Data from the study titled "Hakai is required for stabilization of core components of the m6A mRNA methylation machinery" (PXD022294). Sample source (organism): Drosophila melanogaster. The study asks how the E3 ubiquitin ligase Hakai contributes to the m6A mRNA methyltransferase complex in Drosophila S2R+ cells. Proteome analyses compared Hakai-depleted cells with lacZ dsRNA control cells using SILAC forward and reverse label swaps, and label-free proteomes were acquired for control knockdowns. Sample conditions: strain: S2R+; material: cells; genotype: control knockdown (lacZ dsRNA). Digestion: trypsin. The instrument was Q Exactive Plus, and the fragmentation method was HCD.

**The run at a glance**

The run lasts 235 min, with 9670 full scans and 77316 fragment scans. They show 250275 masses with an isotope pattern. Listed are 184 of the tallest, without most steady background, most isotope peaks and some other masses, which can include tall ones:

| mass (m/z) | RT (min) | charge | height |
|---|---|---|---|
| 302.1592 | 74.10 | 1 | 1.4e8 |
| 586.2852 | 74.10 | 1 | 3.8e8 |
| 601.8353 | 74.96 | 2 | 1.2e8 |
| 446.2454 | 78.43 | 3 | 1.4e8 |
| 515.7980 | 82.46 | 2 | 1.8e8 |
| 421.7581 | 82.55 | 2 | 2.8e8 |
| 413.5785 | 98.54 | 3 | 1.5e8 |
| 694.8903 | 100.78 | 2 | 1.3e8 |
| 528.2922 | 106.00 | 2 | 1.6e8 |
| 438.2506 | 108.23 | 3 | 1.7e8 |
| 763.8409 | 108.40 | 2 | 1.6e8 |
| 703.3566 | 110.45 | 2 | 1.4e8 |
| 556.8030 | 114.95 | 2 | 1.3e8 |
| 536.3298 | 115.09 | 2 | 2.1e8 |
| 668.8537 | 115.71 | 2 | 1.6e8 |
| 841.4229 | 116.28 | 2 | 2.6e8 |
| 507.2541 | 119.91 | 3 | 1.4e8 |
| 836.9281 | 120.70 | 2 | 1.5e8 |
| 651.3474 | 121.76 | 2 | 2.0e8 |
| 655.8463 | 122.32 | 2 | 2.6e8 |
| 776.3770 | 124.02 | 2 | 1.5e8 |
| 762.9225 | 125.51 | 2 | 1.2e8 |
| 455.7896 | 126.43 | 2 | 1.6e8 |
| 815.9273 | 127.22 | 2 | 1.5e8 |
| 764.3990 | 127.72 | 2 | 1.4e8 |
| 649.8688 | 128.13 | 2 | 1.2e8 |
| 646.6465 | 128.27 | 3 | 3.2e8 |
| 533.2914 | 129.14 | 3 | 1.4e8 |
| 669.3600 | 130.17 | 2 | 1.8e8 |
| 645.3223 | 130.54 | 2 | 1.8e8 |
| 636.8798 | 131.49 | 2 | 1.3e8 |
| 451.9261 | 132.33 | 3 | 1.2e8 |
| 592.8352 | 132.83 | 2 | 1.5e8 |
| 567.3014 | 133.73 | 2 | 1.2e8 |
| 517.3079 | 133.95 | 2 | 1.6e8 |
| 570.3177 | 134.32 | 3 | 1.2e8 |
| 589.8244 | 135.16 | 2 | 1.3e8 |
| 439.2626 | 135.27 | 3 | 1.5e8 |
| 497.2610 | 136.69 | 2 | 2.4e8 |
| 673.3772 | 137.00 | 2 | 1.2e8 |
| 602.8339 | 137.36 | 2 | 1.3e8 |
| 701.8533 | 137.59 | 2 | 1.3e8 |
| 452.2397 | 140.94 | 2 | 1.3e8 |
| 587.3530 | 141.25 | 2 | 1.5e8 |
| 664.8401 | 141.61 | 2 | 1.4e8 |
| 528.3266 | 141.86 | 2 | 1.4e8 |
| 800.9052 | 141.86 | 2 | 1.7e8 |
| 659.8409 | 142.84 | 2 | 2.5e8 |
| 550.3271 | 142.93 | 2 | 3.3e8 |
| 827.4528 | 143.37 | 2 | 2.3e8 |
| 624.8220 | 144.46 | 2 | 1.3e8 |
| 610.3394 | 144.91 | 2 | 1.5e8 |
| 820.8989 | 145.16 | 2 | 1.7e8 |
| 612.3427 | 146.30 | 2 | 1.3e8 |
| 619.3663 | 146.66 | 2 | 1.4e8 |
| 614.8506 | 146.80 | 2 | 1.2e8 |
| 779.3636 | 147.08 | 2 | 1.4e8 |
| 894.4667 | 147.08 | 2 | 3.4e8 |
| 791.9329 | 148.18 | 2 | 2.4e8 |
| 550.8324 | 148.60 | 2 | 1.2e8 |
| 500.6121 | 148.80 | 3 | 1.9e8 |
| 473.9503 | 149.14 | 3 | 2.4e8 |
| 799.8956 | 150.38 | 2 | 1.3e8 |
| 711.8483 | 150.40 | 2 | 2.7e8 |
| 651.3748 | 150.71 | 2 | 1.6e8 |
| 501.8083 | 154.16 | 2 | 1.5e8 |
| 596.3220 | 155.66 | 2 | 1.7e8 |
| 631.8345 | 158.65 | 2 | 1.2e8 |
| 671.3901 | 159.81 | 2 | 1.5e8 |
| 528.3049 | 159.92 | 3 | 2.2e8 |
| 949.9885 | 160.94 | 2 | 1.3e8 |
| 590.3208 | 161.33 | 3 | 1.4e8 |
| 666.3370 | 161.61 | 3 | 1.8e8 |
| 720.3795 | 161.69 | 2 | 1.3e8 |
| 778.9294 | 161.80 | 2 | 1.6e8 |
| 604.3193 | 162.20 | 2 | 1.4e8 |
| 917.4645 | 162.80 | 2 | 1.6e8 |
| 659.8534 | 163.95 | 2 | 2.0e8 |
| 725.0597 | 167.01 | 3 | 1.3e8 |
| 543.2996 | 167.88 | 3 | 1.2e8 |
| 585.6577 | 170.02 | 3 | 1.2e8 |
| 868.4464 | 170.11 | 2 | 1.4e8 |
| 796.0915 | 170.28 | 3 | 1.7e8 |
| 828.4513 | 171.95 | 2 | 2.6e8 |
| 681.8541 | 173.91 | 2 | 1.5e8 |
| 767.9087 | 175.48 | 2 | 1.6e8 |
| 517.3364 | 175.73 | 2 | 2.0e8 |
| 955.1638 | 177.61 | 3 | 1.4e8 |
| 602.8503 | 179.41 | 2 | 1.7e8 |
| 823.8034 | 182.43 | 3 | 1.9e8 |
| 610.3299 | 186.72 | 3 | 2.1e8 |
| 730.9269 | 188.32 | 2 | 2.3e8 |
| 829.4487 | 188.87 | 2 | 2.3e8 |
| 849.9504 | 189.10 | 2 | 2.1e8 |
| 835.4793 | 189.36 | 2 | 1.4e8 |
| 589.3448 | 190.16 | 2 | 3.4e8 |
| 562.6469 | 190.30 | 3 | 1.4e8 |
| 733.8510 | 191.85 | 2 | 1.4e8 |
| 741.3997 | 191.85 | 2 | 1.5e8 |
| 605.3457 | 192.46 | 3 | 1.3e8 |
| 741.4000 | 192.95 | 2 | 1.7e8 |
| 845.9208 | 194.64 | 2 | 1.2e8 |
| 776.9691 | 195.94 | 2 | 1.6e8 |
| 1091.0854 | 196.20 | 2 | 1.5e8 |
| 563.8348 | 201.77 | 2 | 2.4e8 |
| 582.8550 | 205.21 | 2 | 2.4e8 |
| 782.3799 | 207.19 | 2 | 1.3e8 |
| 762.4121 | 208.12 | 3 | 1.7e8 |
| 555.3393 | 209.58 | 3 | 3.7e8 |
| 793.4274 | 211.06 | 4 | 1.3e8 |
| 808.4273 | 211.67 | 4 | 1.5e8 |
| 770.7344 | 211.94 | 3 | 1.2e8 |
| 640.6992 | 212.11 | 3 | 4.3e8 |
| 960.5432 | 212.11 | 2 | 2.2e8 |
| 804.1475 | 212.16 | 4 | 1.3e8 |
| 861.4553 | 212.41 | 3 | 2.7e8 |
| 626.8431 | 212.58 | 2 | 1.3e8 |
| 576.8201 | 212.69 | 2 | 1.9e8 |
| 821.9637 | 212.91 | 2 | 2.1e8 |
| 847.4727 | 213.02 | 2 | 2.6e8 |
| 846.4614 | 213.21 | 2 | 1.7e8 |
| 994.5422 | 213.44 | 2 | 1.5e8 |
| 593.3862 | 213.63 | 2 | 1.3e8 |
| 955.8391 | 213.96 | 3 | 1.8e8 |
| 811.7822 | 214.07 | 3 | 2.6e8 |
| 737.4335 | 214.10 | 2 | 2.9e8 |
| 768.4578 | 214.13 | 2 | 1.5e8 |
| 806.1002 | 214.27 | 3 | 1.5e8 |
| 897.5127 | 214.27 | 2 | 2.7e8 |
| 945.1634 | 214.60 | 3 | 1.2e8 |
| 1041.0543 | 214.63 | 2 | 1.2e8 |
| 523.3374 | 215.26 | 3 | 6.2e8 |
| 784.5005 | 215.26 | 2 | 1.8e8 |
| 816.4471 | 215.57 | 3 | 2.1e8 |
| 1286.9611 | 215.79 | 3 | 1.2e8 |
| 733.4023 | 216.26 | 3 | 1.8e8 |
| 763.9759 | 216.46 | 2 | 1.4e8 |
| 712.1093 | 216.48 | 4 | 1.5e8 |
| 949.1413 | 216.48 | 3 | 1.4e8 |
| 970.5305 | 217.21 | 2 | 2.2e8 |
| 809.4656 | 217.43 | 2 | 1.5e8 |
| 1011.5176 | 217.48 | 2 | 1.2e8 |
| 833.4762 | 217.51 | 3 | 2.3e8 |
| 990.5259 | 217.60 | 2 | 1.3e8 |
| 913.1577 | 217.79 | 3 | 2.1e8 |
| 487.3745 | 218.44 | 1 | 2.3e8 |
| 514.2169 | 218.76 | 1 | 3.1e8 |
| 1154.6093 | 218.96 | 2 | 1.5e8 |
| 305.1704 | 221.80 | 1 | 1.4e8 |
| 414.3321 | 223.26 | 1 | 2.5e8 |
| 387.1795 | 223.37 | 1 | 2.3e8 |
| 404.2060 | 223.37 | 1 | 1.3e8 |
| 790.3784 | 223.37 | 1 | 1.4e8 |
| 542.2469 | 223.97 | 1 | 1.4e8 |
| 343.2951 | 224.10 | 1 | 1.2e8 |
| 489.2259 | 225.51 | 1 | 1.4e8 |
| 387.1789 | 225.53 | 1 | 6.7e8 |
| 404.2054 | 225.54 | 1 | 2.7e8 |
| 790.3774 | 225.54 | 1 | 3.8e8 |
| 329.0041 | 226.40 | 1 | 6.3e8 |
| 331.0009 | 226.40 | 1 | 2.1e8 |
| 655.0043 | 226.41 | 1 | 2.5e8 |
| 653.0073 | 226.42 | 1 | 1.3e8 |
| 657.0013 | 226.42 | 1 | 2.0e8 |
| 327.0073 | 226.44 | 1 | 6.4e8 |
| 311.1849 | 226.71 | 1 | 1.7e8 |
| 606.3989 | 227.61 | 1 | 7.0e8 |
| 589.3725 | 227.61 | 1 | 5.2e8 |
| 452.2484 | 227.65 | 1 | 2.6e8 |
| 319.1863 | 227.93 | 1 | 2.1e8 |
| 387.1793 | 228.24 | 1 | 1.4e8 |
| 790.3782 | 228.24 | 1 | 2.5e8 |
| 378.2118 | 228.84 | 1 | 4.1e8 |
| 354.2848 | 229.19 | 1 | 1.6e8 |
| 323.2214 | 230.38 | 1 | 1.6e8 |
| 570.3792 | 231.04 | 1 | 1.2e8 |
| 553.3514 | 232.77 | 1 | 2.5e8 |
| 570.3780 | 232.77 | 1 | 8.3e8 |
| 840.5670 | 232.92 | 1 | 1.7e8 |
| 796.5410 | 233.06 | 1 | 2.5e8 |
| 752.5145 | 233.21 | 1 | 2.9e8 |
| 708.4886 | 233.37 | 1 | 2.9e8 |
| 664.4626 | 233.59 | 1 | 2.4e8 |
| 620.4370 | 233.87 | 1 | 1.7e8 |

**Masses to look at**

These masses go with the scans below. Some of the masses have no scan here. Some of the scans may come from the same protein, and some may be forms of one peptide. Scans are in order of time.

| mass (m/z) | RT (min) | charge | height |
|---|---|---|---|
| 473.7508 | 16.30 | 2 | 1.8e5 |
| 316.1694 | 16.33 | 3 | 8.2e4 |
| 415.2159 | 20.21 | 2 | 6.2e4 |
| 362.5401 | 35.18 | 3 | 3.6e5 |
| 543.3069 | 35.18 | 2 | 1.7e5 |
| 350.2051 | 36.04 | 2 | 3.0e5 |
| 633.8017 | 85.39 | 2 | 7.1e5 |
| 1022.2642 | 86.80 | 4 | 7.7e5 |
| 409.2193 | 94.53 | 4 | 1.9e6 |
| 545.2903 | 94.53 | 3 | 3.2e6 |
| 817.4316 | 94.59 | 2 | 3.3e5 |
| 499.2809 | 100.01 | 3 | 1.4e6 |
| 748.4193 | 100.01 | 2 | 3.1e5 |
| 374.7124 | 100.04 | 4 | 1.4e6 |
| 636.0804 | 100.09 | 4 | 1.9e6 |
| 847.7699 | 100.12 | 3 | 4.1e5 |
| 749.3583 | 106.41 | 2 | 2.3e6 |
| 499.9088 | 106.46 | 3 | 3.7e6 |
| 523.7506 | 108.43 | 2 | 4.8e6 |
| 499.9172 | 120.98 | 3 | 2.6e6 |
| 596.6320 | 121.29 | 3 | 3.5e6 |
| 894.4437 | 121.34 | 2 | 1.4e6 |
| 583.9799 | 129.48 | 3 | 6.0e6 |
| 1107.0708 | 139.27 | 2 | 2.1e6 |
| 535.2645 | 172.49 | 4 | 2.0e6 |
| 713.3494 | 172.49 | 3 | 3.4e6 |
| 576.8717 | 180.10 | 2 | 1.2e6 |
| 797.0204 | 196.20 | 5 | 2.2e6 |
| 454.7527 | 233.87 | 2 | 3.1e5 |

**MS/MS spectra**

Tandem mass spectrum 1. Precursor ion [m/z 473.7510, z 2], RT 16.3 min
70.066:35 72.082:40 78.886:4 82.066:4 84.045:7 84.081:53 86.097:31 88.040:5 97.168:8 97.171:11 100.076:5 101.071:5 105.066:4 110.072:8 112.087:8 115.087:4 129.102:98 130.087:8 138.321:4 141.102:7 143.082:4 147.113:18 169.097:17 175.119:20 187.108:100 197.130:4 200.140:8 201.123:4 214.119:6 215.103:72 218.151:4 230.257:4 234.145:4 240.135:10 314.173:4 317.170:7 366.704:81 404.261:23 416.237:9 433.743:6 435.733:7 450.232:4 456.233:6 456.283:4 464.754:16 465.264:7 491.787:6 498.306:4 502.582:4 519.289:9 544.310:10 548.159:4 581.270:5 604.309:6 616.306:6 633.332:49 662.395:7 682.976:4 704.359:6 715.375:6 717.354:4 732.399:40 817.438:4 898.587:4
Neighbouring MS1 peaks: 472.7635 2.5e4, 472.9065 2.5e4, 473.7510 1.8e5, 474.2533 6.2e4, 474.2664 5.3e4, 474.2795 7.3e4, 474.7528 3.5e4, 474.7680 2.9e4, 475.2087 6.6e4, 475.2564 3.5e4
Peak assignments:
| m/z | ion |
|---|---|
| 72.082 | Imm-V |
| 84.081 | Imm-K-NH3 |
| 88.040 | a1 |
| 112.087 | Imm-R-NH3 |
| 129.102 | y1-H2O |
| 130.087 | y1-NH3 |
| 147.113 | y1 |
| 187.108 | a2 |
| 214.119 | internal VN |
| 215.103 | b2 |
| 314.173 | b3 |
| 317.170 | y5++ |
| 366.704 | y6++ |
| 404.261 | y3 |
| 416.237 | y7++ |
| 519.289 | y4 |
| 616.306 | y5-NH3 |
| 633.332 | y5 |
| 715.375 | y6-NH3 |
| 732.399 | y6 |
Best match: DVVNDTRK (prob. 0.99)

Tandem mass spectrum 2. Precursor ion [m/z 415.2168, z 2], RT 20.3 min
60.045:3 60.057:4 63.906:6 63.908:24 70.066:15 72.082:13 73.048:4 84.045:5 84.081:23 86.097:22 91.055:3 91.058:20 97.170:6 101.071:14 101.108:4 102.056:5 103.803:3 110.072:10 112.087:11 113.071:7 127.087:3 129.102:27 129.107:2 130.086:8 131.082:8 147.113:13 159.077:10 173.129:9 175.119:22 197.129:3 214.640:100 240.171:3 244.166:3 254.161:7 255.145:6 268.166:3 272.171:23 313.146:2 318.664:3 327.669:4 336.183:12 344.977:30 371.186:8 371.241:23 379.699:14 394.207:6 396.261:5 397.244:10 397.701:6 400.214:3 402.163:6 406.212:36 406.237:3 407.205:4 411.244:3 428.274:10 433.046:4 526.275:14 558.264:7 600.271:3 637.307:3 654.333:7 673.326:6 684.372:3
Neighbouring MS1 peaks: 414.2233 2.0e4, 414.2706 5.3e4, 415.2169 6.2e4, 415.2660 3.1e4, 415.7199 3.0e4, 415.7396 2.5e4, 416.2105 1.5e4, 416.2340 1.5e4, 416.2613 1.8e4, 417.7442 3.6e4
Peak assignments:
| m/z | ion |
|---|---|
| 60.045 | a1 |
| 70.066 | Imm-P |
| 84.045 | Imm-E-H2O |
| 102.056 | Imm-E |
| 112.087 | Imm-R-NH3 |
| 131.082 | a2 |
| 159.077 | b2 |
| 175.119 | y1 |
| 254.161 | y2-H2O |
| 255.145 | y2-NH3 |
| 272.171 | y2 |
| 327.669 | y5-NH3++ |
| 336.183 | y5++ |
| 402.163 | b4 |
| 406.212 | p-H2O++ |
| 411.244 | y3-NH3 |
| 428.274 | y3 |
| 558.264 | b5 |
| 637.307 | b6-H2O |
| 654.333 | y5-NH3 |
Best match: SANERPR (prob. 0.95)

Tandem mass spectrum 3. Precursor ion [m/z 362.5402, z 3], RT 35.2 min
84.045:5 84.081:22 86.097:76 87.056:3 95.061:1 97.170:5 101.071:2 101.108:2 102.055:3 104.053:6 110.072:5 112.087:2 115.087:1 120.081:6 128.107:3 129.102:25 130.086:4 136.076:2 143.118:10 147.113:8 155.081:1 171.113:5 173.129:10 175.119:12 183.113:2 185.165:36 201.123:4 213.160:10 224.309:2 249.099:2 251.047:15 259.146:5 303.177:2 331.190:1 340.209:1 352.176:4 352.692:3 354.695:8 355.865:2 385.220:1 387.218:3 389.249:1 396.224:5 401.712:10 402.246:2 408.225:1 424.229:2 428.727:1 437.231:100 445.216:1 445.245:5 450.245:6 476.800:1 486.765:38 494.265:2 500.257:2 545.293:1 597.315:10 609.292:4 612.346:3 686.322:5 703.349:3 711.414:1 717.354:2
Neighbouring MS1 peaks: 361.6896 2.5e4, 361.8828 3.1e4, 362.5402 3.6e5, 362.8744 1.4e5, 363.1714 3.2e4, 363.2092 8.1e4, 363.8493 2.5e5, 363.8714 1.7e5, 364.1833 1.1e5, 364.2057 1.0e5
Peak assignments:
| m/z | ion |
|---|---|
| 84.045 | Imm-E-H2O |
| 86.097 | Imm-L/I |
| 102.055 | Imm-E |
| 112.087 | Imm-R-NH3 |
| 143.118 | internal VA-CO |
| 171.113 | internal VA |
| 175.119 | y1 |
| 185.165 | a2 |
| 213.160 | b2 |
| 259.146 | y4++ |
| 352.176 | y6++ |
| 401.712 | y7++ |
| 437.231 | y8++ |
| 486.765 | y9++ |
| 500.257 | y4-NH3 |
| 686.322 | y6-NH3 |
| 703.349 | y6 |
Best match: IVAVGEGRER (prob. 0.99)

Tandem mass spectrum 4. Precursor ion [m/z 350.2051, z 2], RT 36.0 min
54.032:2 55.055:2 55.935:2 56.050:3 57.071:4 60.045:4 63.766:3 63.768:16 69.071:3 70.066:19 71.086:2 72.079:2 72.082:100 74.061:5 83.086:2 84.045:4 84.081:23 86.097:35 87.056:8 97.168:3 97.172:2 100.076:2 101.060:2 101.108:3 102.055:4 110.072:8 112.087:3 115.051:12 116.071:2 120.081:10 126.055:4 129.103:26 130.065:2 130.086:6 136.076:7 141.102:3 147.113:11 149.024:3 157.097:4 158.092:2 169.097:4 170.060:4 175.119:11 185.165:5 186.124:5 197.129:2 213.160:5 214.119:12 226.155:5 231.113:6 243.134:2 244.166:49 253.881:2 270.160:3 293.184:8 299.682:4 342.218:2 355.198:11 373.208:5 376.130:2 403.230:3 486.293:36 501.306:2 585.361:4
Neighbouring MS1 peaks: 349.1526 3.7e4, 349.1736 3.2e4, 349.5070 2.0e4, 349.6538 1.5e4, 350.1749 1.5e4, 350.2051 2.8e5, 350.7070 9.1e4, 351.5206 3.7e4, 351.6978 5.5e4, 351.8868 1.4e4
Peak assignments:
| m/z | ion |
|---|---|
| 70.066 | Imm-P |
| 72.082 | Imm-V |
| 84.045 | Imm-E-H2O |
| 84.081 | Imm-K-NH3 |
| 86.097 | Imm-L/I |
| 87.056 | a2 |
| 101.108 | Imm-K |
| 102.055 | Imm-E |
| 115.051 | b2 |
| 129.103 | y1-H2O |
| 130.086 | y1-NH3 |
| 147.113 | y1 |
| 157.097 | internal GV |
| 185.165 | internal VL-CO |
| 186.124 | a3 |
| 213.160 | internal VL |
| 214.119 | b3 |
| 226.155 | y2-H2O |
| 243.134 | internal LE |
| 244.166 | y2 |
| 293.184 | y5++ |
| 355.198 | y3-H2O |
| 373.208 | y3 |
| 486.293 | y4 |
| 585.361 | y5 |
Best match: GGVLEPK (prob. 0.98)

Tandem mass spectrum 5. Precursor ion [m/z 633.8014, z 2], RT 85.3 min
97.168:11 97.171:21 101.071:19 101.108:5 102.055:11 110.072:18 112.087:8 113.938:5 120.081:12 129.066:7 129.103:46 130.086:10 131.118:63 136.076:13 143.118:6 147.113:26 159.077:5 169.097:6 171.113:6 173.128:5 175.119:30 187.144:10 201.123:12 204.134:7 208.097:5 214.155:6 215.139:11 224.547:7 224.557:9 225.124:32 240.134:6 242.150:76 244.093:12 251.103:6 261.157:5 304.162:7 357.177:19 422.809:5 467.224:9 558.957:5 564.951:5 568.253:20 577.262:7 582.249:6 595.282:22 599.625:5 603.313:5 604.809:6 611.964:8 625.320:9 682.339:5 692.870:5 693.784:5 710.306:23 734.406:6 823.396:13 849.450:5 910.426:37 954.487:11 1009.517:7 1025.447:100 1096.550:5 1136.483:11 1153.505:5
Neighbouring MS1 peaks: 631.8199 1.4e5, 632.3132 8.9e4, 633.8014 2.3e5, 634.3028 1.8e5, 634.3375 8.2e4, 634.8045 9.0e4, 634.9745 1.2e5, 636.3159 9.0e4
Peak assignments:
| m/z | ion |
|---|---|
| 101.071 | Imm-Q |
| 102.055 | Imm-E |
| 112.087 | Imm-R-NH3 |
| 136.076 | Imm-Y |
| 173.128 | internal SL-CO |
| 175.119 | y1 |
| 201.123 | internal SL |
| 214.155 | a2 |
| 225.124 | b2-NH3 |
| 242.150 | b2 |
| 244.093 | internal QD |
| 304.162 | y2 |
| 357.177 | b3 |
| 467.224 | y3 |
| 568.253 | y9-H2O++ |
| 577.262 | y9++ |
| 595.282 | y4 |
| 710.306 | y5 |
| 823.396 | y6 |
| 910.426 | y7 |
| 1025.447 | y8 |
| 1136.483 | y9-NH3 |
| 1153.505 | y9 |
Best match: LQDSLDQYER (prob. 0.99)

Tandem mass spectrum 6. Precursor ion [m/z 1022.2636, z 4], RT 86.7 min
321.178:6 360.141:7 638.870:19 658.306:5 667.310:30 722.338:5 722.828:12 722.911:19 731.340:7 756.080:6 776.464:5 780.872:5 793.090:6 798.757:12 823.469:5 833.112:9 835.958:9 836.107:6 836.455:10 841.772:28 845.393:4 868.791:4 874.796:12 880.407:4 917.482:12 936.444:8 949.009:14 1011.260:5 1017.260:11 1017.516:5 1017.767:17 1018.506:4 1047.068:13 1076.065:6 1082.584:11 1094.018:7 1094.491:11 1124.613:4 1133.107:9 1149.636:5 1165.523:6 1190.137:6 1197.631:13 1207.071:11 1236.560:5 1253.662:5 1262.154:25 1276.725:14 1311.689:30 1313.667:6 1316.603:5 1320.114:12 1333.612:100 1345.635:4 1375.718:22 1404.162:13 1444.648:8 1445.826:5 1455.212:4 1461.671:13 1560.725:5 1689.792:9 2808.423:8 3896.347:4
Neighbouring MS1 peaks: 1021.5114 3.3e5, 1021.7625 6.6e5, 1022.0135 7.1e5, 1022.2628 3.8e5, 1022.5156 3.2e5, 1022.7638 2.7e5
Peak assignments: none made
Best match: none found

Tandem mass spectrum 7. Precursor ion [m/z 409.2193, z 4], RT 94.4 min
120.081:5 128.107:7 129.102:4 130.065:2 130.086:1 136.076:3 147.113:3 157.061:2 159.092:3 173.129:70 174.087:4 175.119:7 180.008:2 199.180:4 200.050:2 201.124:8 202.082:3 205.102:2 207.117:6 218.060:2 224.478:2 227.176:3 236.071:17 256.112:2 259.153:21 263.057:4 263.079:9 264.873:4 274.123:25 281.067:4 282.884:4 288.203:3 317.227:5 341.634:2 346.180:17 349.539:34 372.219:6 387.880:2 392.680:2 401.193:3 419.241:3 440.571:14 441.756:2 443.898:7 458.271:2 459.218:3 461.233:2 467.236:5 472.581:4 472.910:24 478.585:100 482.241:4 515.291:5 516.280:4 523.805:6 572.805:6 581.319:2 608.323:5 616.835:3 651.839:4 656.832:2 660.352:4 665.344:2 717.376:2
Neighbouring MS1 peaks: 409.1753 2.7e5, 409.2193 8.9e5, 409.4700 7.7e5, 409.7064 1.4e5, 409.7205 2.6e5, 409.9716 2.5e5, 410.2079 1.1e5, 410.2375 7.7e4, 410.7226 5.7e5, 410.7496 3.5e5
Peak assignments:
| m/z | ion |
|---|---|
| 120.081 | Imm-F |
| 173.129 | a2 |
| 174.087 | internal NS-CO |
| 175.119 | y1 |
| 201.124 | b2 |
| 202.082 | internal NS |
| 349.539 | y8+++ |
| 372.219 | y6++ |
| 387.880 | y9+++ |
| 419.241 | y3 |
| 440.571 | y11+++ |
| 441.756 | y7-NH3++ |
| 478.585 | y12+++ |
| 515.291 | y8-NH3++ |
| 516.280 | y13+++ |
| 523.805 | y8++ |
| 572.805 | y9-NH3++ |
| 581.319 | y9++ |
| 616.835 | y10++ |
| 651.839 | y11-NH3++ |
| 660.352 | y11++ |
| 717.376 | y12++ |
Best match: SINSADFRPARPFR (prob. 0.99)

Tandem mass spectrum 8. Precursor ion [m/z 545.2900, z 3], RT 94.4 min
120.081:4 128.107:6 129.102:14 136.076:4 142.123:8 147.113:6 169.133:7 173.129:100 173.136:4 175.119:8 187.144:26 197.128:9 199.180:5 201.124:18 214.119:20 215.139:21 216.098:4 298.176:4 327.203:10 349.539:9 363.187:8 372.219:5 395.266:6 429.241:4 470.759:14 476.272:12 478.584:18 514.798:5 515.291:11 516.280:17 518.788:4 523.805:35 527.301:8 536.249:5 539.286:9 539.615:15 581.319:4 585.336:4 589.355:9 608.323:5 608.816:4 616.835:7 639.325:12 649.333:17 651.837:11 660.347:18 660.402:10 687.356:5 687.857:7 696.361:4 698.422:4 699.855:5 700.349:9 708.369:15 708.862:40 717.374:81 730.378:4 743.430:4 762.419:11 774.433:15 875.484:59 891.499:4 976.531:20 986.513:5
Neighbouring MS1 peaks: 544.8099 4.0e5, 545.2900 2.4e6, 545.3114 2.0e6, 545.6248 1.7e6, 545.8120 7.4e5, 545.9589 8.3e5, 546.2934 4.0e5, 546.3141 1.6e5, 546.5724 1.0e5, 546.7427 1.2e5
Same neutral mass as scan 7, at another charge and at about the same time. The peaks in common include scan 7's y6++, y8++, y9++, y10++, y11++, y12++, y12+++ and y13+++.
Peak assignments:
| m/z | ion |
|---|---|
| 120.081 | Imm-F |
| 173.129 | a2 |
| 175.119 | y1 |
| 201.124 | b2 |
| 372.219 | y6++ |
| 478.584 | y12+++ |
| 515.291 | y8-NH3++ |
| 516.280 | y13+++ |
| 523.805 | y8++ |
| 539.286 | p-H2O+++ |
| 539.615 | p-NH3+++ |
| 581.319 | y9++ |
| 608.323 | b11++ |
| 616.835 | y10++ |
| 651.837 | y11-NH3++ |
| 660.347 | y11++ |
| 708.369 | y12-H2O++ |
| 708.862 | y12-NH3++ |
| 717.374 | y12++ |
| 730.378 | b13++ |
| 743.430 | y6 |
Best match: SINSADFRPARPFR (prob. 0.99)
Looks chimeric with: LTTNALLTDK (2+, m/z 545.31): y1 147.113, b2 215.139, y3 363.187, y4 476.272, y5 589.355, y7 774.433, y8 875.484, y9 976.531

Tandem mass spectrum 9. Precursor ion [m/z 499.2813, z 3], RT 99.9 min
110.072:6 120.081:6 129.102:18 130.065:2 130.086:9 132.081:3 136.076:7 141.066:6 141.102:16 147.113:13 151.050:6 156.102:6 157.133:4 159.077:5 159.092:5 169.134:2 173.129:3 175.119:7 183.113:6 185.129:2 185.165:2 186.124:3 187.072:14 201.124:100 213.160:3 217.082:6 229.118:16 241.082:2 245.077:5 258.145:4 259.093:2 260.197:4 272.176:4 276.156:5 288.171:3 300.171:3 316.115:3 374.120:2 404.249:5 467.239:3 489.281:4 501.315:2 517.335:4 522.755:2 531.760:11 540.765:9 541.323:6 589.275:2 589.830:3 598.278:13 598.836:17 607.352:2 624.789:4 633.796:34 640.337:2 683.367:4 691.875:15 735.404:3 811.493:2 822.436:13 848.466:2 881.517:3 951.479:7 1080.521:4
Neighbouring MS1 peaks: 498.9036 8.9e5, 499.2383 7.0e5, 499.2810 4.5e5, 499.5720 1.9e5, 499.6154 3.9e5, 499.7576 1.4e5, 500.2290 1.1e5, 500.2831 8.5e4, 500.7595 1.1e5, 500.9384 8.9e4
Peak assignments:
| m/z | ion |
|---|---|
| 110.072 | Imm-H |
| 129.102 | y1-H2O |
| 130.086 | y1-NH3 |
| 147.113 | y1 |
| 159.092 | Imm-W |
| 260.197 | y2 |
| 272.176 | a2 |
| 300.171 | b2 |
| 541.323 | y9++ |
| 589.830 | y10-H2O++ |
| 598.836 | y10++ |
| 683.367 | y11-NH3++ |
| 691.875 | y11++ |
| 881.517 | y7 |
Best match: IWDTVNKEHLLK (prob. 0.99)

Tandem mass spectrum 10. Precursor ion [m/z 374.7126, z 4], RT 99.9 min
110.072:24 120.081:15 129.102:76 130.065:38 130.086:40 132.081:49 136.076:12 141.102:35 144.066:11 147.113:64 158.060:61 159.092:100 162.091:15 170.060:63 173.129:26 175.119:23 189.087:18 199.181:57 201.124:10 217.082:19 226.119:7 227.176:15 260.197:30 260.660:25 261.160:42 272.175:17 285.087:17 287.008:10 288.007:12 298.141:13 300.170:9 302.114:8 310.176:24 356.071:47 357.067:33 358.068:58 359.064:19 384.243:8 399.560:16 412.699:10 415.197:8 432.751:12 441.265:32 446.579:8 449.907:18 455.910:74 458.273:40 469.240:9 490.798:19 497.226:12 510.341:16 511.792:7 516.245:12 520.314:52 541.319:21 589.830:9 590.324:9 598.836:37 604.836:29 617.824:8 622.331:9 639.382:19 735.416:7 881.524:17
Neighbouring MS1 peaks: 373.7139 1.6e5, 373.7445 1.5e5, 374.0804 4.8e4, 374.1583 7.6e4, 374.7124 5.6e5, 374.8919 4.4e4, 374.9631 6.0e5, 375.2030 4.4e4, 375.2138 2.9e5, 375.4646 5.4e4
The same neutral mass as scan 9, in a different charge state and at about the same time. Shared peaks include scan 9's b2, y1, y2, y7, y9++ and y10++.
Peak assignments:
| m/z | ion |
|---|---|
| 110.072 | Imm-H |
| 129.102 | y1-H2O |
| 130.086 | y1-NH3 |
| 147.113 | y1 |
| 159.092 | Imm-W |
| 260.197 | y2 |
| 272.175 | a2 |
| 300.170 | b2 |
| 384.243 | y6++ |
| 399.560 | y10+++ |
| 415.197 | b3 |
| 432.751 | y7-NH3++ |
| 441.265 | y7++ |
| 490.798 | y8++ |
| 510.341 | y4 |
| 516.245 | b4 |
| 541.319 | y9++ |
| 589.830 | y10-H2O++ |
| 590.324 | y10-NH3++ |
| 598.836 | y10++ |
| 639.382 | y5 |
| 881.524 | y7 |
Best match: IWDTVNKEHLLK (prob. 0.99)

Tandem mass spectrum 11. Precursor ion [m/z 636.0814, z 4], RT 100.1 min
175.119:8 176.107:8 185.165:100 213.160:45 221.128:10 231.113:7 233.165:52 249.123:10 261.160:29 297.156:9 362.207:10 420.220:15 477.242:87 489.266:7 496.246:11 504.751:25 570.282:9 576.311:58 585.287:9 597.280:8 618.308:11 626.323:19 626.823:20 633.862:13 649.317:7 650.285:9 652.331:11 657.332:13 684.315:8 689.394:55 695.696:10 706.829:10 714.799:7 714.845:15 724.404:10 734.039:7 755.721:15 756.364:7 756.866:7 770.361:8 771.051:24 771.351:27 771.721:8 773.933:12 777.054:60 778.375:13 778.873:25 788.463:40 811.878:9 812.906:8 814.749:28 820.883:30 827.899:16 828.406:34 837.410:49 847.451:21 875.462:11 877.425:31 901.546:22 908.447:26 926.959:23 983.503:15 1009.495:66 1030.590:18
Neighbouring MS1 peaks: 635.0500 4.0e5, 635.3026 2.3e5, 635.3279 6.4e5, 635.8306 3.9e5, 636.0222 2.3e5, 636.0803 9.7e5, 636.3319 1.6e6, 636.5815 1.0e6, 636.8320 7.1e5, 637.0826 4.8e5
Peak assignments:
| m/z | ion |
|---|---|
| 175.119 | y1 |
| 185.165 | a2 |
| 213.160 | b2 |
| 420.220 | y4 |
| 477.242 | y5 |
| 576.311 | y6 |
| 585.287 | b15+++ |
| 618.308 | b16+++ |
| 633.862 | y12++ |
| 689.394 | y7 |
| 695.696 | y19+++ |
| 734.039 | y20+++ |
| 756.364 | b13++ |
| 756.866 | b13++ iso1 |
| 777.054 | y21+++ |
| 788.463 | y8 |
| 811.878 | b14-H2O++ |
| 814.749 | y22+++ |
| 820.883 | b14++ |
| 877.425 | b15++ |
| 901.546 | y9 |
| 926.959 | b16++ |
| 983.503 | b17++ |
| 1030.590 | y10 |
Best match: VLEDADM[Oxidation]NKKDVHEIVLVGGSTR (prob. 0.99)
Looks chimeric with: LFTAGQYAEAAK (2+, m/z 635.33): b2 261.160, b3 362.207, y5 489.266, y6 652.331, y8 837.410, y9 908.447, y10 1009.495

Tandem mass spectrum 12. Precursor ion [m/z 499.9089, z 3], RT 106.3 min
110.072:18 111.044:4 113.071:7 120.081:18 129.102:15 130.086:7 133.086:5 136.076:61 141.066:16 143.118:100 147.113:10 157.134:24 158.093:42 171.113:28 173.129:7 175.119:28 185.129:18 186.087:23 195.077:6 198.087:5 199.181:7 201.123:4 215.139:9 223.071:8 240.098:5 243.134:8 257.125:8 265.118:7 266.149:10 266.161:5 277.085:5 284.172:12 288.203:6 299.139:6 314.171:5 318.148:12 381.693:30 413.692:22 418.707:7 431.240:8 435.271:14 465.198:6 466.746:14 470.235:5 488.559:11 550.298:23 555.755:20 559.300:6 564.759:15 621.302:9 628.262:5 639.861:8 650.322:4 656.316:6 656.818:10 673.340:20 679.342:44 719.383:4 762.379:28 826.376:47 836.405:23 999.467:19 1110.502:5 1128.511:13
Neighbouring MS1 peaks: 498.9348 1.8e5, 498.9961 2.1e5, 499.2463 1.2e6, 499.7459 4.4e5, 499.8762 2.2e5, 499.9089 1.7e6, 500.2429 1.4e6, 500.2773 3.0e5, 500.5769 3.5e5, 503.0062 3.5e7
Peak assignments:
| m/z | ion |
|---|---|
| 110.072 | Imm-H |
| 120.081 | Imm-F |
| 129.102 | y1-H2O |
| 130.086 | y1-NH3 |
| 136.076 | Imm-Y |
| 147.113 | y1 |
| 158.093 | a2 |
| 186.087 | b2 |
| 240.098 | b3-NH3 |
| 257.125 | b3 |
| 266.161 | y2-H2O |
| 284.172 | y2 |
| 314.171 | internal ALE |
| 418.707 | y6++ |
| 431.240 | y3 |
| 555.755 | y8-H2O++ |
| 559.300 | y4 |
| 564.759 | y8++ |
| 621.302 | y9++ |
| 656.316 | y5-NH3 |
| 656.818 | y10++ |
| 673.340 | y5 |
| 836.405 | y6 |
| 999.467 | y7 |
| 1110.502 | y8-H2O |
| 1128.511 | y8 |
Best match: NAALEYYNQFHK (prob. 0.99)
Looks chimeric with: GIM[Oxidation]EDFIR (2+, m/z 498.74): b2 171.113, y1 175.119, y2 288.203, b3 318.148, y3 435.271, y4 550.298, y5 679.342, y6 826.376

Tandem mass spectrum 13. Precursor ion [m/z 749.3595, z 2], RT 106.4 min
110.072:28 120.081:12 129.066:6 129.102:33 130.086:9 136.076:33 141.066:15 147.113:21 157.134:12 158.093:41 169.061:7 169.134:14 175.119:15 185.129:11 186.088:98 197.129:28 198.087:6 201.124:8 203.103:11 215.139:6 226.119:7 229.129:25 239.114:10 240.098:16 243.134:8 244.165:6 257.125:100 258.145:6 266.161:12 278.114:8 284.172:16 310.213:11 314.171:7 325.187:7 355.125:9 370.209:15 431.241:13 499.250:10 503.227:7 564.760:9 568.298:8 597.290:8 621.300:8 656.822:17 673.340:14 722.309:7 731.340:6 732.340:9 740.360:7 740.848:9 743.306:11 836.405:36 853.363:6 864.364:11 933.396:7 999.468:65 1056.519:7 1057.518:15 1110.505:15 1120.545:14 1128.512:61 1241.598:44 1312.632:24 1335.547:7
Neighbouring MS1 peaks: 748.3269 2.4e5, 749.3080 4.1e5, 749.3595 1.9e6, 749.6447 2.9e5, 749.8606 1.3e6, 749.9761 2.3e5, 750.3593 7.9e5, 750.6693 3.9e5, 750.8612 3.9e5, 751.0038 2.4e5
Same neutral mass as scan 12, at another charge and at about the same time. The peaks in common include that scan's y3, y5, y6, y7, y8, y8++, y9++ and y10++.
Peak assignments:
| m/z | ion |
|---|---|
| 110.072 | Imm-H |
| 120.081 | Imm-F |
| 129.102 | y1-H2O |
| 130.086 | y1-NH3 |
| 136.076 | Imm-Y |
| 147.113 | y1 |
| 157.134 | internal AL-CO |
| 158.093 | a2 |
| 169.061 | b2-NH3 |
| 185.129 | internal AL |
| 186.088 | b2 |
| 215.139 | internal LE-CO |
| 229.129 | a3 |
| 239.114 | b3-H2O |
| 240.098 | b3-NH3 |
| 243.134 | internal LE |
| 257.125 | b3 |
| 266.161 | y2-H2O |
| 278.114 | internal YN |
| 284.172 | y2 |
| 314.171 | internal ALE |
| 370.209 | b4 |
| 431.241 | y3 |
| 499.250 | b5 |
| 564.760 | y8++ |
| 621.300 | y9++ |
| 656.822 | y10++ |
| 673.340 | y5 |
| 740.360 | p-H2O++ |
| 740.848 | p-NH3++ |
| 836.405 | y6 |
| 999.468 | y7 |
| 1110.505 | y8-H2O |
| 1128.512 | y8 |
| 1241.598 | y9 |
| 1312.632 | y10 |
Best match: NAALEYYNQFHK (prob. 0.99)

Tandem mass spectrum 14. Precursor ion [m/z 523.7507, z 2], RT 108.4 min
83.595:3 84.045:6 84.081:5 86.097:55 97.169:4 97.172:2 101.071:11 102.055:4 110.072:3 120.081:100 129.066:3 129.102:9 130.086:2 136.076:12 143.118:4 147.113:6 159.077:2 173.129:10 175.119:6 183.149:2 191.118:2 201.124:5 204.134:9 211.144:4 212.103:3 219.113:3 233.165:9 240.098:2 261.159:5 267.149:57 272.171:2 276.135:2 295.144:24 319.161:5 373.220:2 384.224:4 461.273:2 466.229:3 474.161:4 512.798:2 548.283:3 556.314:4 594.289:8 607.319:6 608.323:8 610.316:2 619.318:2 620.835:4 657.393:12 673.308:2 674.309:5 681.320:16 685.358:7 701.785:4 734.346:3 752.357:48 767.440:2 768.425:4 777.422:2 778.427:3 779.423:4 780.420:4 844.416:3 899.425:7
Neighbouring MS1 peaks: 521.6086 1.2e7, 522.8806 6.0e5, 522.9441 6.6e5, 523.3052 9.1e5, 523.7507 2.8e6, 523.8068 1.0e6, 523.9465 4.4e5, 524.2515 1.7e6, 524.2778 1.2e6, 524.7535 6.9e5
Peak assignments:
| m/z | ion |
|---|---|
| 84.081 | Imm-K-NH3 |
| 101.071 | internal AG-CO |
| 120.081 | Imm-F |
| 129.066 | internal AG |
| 129.102 | y1-H2O |
| 130.086 | y1-NH3 |
| 147.113 | y1 |
| 159.077 | internal AS |
| 191.118 | internal FA-CO |
| 204.134 | y2 |
| 219.113 | internal FA |
| 267.149 | a2 |
| 276.135 | internal AGF |
| 295.144 | b2 |
| 319.161 | y3 |
| 466.229 | y4 |
| 594.289 | y6 |
| 681.320 | y7 |
| 734.346 | y8-H2O |
| 752.357 | y8 |
| 899.425 | y9 |
Best match: FFASAGFDGK (prob. 0.99)

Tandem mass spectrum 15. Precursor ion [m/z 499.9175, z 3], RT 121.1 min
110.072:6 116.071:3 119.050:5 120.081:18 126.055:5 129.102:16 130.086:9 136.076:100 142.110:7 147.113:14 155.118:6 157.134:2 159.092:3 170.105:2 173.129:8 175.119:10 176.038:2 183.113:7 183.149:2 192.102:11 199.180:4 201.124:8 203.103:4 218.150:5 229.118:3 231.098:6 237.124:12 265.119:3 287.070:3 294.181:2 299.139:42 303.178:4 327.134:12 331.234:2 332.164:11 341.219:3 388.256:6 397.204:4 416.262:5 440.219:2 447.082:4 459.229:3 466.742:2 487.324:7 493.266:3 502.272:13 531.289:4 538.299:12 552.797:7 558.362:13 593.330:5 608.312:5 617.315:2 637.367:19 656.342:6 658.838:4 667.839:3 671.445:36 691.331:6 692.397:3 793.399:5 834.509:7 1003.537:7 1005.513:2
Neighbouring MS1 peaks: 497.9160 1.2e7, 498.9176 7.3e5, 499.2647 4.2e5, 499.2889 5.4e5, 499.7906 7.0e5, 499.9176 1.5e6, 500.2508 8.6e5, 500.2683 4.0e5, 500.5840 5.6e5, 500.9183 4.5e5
Peak assignments:
| m/z | ion |
|---|---|
| 110.072 | Imm-H |
| 120.081 | Imm-F |
| 129.102 | y1-H2O |
| 130.086 | y1-NH3 |
| 136.076 | Imm-Y |
| 147.113 | y1 |
| 237.124 | a2 |
| 265.119 | b2 |
| 294.181 | y2 |
| 397.204 | y6++ |
| 493.266 | y8-H2O++ |
| 502.272 | y8++ |
| 552.797 | y9++ |
| 608.312 | y10-H2O++ |
| 617.315 | y10++ |
| 656.342 | y5 |
| 658.838 | y11-H2O++ |
| 667.839 | y11++ |
| 793.399 | y6 |
| 1003.537 | y8 |
Best match: YTETPLHTNFFK (prob. 0.99)
Looks chimeric with: YYLAVGIAK (2+, m/z 499.29): y2 218.150, b2 327.134, y3 331.234, y4 388.256, b3 440.219, y5 487.324, y6 558.362, y7 671.445, y8 834.509

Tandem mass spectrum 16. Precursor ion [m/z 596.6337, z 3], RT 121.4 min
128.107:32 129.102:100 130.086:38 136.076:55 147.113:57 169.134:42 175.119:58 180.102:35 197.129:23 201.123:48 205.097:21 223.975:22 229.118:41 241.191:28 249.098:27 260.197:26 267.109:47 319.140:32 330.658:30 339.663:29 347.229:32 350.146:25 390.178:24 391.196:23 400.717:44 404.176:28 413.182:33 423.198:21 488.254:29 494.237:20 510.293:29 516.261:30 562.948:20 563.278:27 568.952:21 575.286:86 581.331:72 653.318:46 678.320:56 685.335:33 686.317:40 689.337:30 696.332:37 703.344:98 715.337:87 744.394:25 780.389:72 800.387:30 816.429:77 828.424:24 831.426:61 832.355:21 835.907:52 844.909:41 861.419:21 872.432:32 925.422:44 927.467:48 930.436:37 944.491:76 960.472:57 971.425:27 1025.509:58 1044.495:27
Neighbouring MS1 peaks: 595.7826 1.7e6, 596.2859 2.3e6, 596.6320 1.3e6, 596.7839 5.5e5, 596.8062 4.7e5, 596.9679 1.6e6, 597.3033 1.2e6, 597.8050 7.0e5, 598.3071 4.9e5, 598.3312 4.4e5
Peak assignments:
| m/z | ion |
|---|---|
| 129.102 | y1-H2O |
| 130.086 | y1-NH3 |
| 136.076 | Imm-Y |
| 147.113 | y1 |
| 201.123 | a2 |
| 229.118 | b2 |
| 260.197 | y2 |
| 347.229 | y3 |
| 510.293 | y4 |
| 581.331 | y5 |
| 715.337 | b6 |
| 744.394 | y6 |
| 780.389 | y13++ |
| 828.424 | b7 |
| 831.426 | y7 |
| 835.907 | y14-H2O++ |
| 844.909 | y14++ |
| 960.472 | y8 |
| 1044.495 | b9 |
Best match: VESRNELESYAYSLK (prob. 0.99)
Looks chimeric with: EHTINTM[Oxidation]QLQSC[Nethylmaleimide]LK (3+, m/z 596.29): b2 267.109, y3 488.254, y4 575.286, b6 696.332, y5 703.344, y6 816.429, y7 944.491, b8 971.425

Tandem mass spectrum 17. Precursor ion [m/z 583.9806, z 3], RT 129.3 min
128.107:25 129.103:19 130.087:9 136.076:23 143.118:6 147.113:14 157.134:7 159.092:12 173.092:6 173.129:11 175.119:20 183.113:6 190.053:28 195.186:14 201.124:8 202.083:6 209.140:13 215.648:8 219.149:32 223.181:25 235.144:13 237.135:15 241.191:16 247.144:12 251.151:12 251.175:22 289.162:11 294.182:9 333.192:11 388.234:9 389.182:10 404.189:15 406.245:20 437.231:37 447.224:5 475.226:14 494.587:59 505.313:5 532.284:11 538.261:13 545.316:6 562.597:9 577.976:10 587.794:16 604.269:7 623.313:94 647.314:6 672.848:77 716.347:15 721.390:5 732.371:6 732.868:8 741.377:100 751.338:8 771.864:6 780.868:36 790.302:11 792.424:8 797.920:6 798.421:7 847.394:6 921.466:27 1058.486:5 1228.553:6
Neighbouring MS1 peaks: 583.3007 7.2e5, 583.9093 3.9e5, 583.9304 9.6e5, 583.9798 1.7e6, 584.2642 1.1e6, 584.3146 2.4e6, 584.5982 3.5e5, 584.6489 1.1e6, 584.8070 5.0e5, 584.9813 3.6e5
Peak assignments: none made
Best match: none found

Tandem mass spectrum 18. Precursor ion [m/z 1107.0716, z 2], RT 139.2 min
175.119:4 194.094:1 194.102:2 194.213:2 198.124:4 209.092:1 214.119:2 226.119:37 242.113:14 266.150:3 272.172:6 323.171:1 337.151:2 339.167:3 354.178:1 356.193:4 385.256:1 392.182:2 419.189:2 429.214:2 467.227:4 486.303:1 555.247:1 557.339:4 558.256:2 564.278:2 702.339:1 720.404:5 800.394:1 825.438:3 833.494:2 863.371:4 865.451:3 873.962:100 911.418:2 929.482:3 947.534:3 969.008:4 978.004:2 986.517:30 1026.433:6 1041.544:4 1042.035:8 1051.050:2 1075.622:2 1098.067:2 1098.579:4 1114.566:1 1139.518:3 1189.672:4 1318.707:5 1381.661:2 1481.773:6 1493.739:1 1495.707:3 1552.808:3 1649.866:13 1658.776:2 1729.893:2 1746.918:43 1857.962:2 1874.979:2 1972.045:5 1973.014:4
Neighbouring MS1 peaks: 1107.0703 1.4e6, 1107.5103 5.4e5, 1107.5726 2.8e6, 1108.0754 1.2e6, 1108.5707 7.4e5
Peak assignments:
| m/z | ion |
|---|---|
| 175.119 | y1 |
| 198.124 | internal QP-CO |
| 214.119 | a2 |
| 226.119 | internal QP |
| 242.113 | b2 |
| 266.150 | internal PPA |
| 272.172 | y2 |
| 323.171 | internal PQP |
| 339.167 | b3 |
| 354.178 | internal QPQ |
| 385.256 | y3 |
| 429.214 | internal PPAY |
| 467.227 | b4 |
| 486.303 | y4 |
| 557.339 | y5 |
| 558.256 | internal PPAYE |
| 564.278 | b5 |
| 720.404 | y6 |
| 825.438 | y14++ |
| 833.494 | y7 |
| 865.451 | y15-NH3++ |
| 873.962 | y15++ |
| 929.482 | y16-NH3++ |
| 947.534 | y8 |
| 978.004 | y17-NH3++ |
| 986.517 | y17++ |
| 1041.544 | y18-H2O++ |
| 1042.035 | y18-NH3++ |
| 1075.622 | y9 |
| 1098.067 | p-H2O++ |
| 1189.672 | y10 |
| 1318.707 | y11 |
| 1481.773 | y12 |
| 1493.739 | b13 |
| 1552.808 | y13 |
| 1649.866 | y14 |
| 1729.893 | y15-NH3 |
| 1746.918 | y15 |
| 1857.962 | y16-NH3 |
| 1874.979 | y16 |
| 1972.045 | y17 |
Best match: [Acetyl]-AQPQPPAYENKNIYATLPR (prob. 0.99)

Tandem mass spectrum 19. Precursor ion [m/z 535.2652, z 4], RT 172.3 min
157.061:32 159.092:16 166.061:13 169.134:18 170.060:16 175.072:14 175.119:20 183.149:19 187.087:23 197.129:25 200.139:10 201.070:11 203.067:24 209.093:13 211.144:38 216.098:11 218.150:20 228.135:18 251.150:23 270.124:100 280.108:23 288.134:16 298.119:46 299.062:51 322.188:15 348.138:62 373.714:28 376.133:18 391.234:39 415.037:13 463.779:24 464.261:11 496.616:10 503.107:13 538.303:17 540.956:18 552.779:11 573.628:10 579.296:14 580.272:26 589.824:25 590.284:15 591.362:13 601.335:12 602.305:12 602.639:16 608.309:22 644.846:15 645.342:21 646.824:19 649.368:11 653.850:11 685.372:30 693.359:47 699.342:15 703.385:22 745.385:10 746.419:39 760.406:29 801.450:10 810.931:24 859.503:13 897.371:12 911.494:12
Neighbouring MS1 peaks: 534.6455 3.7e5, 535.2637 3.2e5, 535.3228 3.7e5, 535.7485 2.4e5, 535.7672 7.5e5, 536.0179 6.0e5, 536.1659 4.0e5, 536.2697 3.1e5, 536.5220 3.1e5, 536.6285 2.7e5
Peak assignments:
| m/z | ion |
|---|---|
| 159.092 | Imm-W |
| 288.134 | a2 |
| 298.119 | b2-H2O |
| 391.234 | y3 |
| 463.779 | y7++ |
| 538.303 | y4 |
| 540.956 | y13+++ |
| 579.296 | y14+++ |
| 589.824 | y9++ |
| 608.309 | y15+++ |
| 644.846 | y10-H2O++ |
| 645.342 | y10-NH3++ |
| 653.850 | y10++ |
| 685.372 | y5 |
| 703.385 | y11++ |
| 760.406 | y12++ |
| 810.931 | y13++ |
Best match: EWSDTNVQHDIKFFPFK (prob. 0.99)

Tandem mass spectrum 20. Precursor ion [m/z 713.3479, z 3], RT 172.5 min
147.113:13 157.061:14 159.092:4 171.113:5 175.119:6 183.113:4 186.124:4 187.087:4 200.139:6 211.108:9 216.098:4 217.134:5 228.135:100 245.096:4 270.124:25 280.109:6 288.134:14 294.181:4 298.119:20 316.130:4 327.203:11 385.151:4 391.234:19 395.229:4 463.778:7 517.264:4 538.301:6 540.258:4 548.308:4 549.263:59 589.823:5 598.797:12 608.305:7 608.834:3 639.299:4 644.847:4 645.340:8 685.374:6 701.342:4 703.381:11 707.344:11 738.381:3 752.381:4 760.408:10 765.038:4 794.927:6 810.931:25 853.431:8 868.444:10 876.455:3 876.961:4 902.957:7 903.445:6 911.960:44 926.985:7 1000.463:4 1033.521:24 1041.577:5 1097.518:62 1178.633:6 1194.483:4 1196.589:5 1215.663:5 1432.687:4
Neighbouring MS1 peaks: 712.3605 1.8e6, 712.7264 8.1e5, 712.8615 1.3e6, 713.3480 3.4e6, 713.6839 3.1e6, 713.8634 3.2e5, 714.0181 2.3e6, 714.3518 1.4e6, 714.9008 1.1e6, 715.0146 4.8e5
Same neutral mass as scan 19, at another charge and at about the same time. The peaks in common include that scan's y4, y5, y7++, y9++, y11++, y12++, y13++ and y15+++.
Peak assignments:
| m/z | ion |
|---|---|
| 147.113 | y1 |
| 159.092 | Imm-W |
| 288.134 | a2 |
| 294.181 | y2 |
| 298.119 | b2-H2O |
| 316.130 | b2 |
| 385.151 | b3-H2O |
| 391.234 | y3 |
| 463.778 | y7++ |
| 538.301 | y4 |
| 589.823 | y9++ |
| 608.305 | y15+++ |
| 644.847 | y10-H2O++ |
| 645.340 | y10-NH3++ |
| 685.374 | y5 |
| 703.381 | y11++ |
| 707.344 | p-H2O+++ |
| 760.408 | y12++ |
| 810.931 | y13++ |
| 868.444 | y14++ |
| 902.957 | y15-H2O++ |
| 903.445 | y15-NH3++ |
| 911.960 | y15++ |
| 1041.577 | y8 |
| 1178.633 | y9 |
| 1194.483 | b10-H2O |
Best match: EWSDTNVQHDIKFFPFK (prob. 0.99)
Looks chimeric with: LNVPM[Oxidation]TLEDFTK (2+, m/z 712.36): b2 228.135, b3 327.203, y3 395.229, y5 639.299, y6 752.381, y7 853.431, y8 1000.463, y9 1097.518, y10 1196.589

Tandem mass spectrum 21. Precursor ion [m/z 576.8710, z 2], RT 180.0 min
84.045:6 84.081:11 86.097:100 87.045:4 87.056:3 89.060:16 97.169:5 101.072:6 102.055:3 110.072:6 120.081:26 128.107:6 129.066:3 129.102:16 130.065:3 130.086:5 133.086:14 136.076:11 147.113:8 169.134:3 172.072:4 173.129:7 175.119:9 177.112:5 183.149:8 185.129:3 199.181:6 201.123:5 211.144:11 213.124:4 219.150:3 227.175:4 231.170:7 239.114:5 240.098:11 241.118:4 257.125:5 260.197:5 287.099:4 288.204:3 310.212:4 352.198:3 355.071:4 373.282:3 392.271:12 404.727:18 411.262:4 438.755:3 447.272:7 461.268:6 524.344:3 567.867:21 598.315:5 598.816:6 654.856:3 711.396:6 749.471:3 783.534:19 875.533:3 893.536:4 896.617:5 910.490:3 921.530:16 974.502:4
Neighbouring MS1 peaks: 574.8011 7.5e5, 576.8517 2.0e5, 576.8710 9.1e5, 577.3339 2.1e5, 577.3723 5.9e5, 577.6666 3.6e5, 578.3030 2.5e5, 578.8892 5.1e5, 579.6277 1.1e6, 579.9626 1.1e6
Peak assignments:
| m/z | ion |
|---|---|
| 84.045 | Imm-Q-NH3 |
| 84.081 | Imm-K-NH3 |
| 86.097 | Imm-L/I |
| 101.072 | a1 |
| 129.102 | y1-H2O |
| 130.086 | y1-NH3 |
| 147.113 | y1 |
| 173.129 | internal SL-CO |
| 183.149 | internal LP-CO |
| 199.181 | internal LL-CO |
| 201.123 | internal SL |
| 211.144 | internal LP |
| 227.175 | internal LL |
| 239.114 | b2-H2O |
| 240.098 | b2-NH3 |
| 257.125 | b2 |
| 260.197 | y2 |
| 352.198 | b3-H2O |
| 373.282 | y3 |
| 392.271 | y7++ |
| 411.262 | internal LPSL |
| 524.344 | internal PSLLL |
| 567.867 | p-H2O++ |
| 783.534 | y7 |
| 875.533 | b8-H2O |
| 896.617 | y8 |
Best match: QQLPSLLLLK (prob. 0.99)

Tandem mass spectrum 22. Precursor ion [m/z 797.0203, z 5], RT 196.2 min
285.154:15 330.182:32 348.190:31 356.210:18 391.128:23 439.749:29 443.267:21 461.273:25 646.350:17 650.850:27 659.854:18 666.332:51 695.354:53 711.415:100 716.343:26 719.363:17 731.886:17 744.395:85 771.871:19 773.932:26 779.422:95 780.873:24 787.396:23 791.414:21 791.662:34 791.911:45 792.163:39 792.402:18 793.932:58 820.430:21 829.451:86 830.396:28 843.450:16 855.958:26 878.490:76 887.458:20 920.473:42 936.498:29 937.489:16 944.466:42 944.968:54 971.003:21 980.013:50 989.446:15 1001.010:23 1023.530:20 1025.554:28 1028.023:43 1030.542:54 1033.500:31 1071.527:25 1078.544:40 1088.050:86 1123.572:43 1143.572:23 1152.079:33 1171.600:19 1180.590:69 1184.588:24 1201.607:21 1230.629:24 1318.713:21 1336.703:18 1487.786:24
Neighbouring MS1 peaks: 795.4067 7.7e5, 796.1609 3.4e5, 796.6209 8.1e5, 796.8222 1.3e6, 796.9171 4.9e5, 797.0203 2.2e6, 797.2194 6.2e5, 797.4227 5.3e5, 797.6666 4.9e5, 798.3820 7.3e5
Peak assignments:
| m/z | ion |
|---|---|
| 285.154 | internal AVN |
| 330.182 | b3-H2O |
| 348.190 | b3 |
| 443.267 | b4-H2O |
| 461.273 | b4 |
| 659.854 | b12-H2O++ |
| 744.395 | y13++ |
| 787.396 | y22+++ |
| 793.932 | y14++ |
| 829.451 | y15++ |
| 936.498 | y17++ |
| 971.003 | y18-H2O++ |
| 980.013 | y18++ |
| 1030.542 | y19++ |
| 1088.050 | y20++ |
| 1123.572 | y21++ |
| 1180.590 | y22++ |
| 1318.713 | b12-H2O |
| 1336.703 | b12 |
| 1487.786 | y13 |
Best match: IFSLPIKYEASSIAVNADTSDVAVGGDDQKLHIYTLK isolated at M+2 (prob. 0.90)

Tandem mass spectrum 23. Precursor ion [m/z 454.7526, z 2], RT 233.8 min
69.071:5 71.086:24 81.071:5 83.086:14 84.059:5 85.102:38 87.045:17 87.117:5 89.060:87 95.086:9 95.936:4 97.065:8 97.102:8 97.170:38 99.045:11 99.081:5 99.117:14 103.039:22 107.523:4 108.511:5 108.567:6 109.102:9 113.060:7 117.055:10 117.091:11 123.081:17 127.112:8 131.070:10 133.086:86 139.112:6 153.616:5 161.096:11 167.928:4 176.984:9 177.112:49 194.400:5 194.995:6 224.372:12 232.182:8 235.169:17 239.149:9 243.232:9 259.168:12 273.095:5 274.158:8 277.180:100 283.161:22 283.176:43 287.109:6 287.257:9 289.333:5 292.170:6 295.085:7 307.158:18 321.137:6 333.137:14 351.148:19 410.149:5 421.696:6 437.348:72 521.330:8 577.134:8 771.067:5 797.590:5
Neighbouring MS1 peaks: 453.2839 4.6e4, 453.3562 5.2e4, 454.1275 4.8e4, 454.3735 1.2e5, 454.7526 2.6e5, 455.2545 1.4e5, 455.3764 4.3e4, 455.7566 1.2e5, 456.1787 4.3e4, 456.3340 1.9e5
Peak assignments: none made
Best match: unassigned

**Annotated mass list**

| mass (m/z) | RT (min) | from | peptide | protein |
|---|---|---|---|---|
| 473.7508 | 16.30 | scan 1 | DVVNDTRK | LD33793p (Q7KSU3) |
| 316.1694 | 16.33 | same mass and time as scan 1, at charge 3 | DVVNDTRK | LD33793p (Q7KSU3) |
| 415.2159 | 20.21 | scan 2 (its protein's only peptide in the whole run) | SANERPR | HDC13408 (Q6IK46) (rests on one peptide) |
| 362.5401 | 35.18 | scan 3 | IVAVGEGRER | flr |
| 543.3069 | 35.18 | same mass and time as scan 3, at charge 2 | IVAVGEGRER | flr |
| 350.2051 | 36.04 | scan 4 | GGVLEPK | flr |
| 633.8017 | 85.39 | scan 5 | LQDSLDQYER | LD33793p (Q7KSU3) |
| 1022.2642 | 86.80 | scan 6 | unknown | - |
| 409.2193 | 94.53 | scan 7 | SINSADFRPARPFR | flr |
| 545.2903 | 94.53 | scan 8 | SINSADFRPARPFR | flr |
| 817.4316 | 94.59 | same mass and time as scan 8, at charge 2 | SINSADFRPARPFR | flr |
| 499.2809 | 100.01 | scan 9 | IWDTVNKEHLLK | flr |
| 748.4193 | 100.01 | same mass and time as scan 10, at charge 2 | IWDTVNKEHLLK | flr |
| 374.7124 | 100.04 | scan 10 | IWDTVNKEHLLK | flr |
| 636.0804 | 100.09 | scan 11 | VLEDADM[Oxidation]NKKDVHEIVLVGGSTR | Hsc70-3 |
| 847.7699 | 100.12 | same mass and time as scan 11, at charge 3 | VLEDADM[Oxidation]NKKDVHEIVLVGGSTR | Hsc70-3 |
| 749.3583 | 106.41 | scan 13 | NAALEYYNQFHK | Tmem214 |
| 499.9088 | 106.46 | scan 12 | NAALEYYNQFHK | Tmem214 |
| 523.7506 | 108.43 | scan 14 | FFASAGFDGK | flr |
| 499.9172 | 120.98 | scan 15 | YTETPLHTNFFK | LD33793p (Q7KSU3) |
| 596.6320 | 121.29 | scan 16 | VESRNELESYAYSLK | Hsc70-3 |
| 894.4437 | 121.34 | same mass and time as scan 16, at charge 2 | VESRNELESYAYSLK | Hsc70-3 |
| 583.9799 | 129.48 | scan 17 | unknown | - |
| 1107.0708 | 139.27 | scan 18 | [Acetyl]-AQPQPPAYENKNIYATLPR | flr |
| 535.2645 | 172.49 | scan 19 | EWSDTNVQHDIKFFPFK | Hsc70-3 |
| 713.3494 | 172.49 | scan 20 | EWSDTNVQHDIKFFPFK | Hsc70-3 |
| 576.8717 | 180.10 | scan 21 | QQLPSLLLLK | Tmem214 |
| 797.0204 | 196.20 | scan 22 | IFSLPIKYEASSIAVNADTSDVAVGGDDQKLHIYTLK isolated at M+2 | flr |
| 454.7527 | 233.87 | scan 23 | unknown | - |

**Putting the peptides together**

- Scans 1, 5 and 15: 3 peptides of LD33793p (Dmel\CG8379, Q7KSU3). These scans cover residues 624-645 and 650-657 of its 707 residues.
- Scans 3, 4, 7, 8, 9, 10, 14, 18 and 22: 7 peptides of Actin-interacting protein 1 (flr, Q9VU68). These scans cover residues 2-20, 90-101, 123-132, 154-167, 209-218 and 440-483 of its 608 residues.
- Scans 11, 16, 19 and 20: 3 peptides of Endoplasmic reticulum chaperone BiP (Hsc70-3, P29844). These scans cover residues 103-119, 345-367 and 559-573 of its 656 residues.
- Scans 12, 13 and 21: 2 peptides of AT01533p (Tmem214, Q9VKM7). These scans cover residues 401-410 and 657-668 of its 677 residues.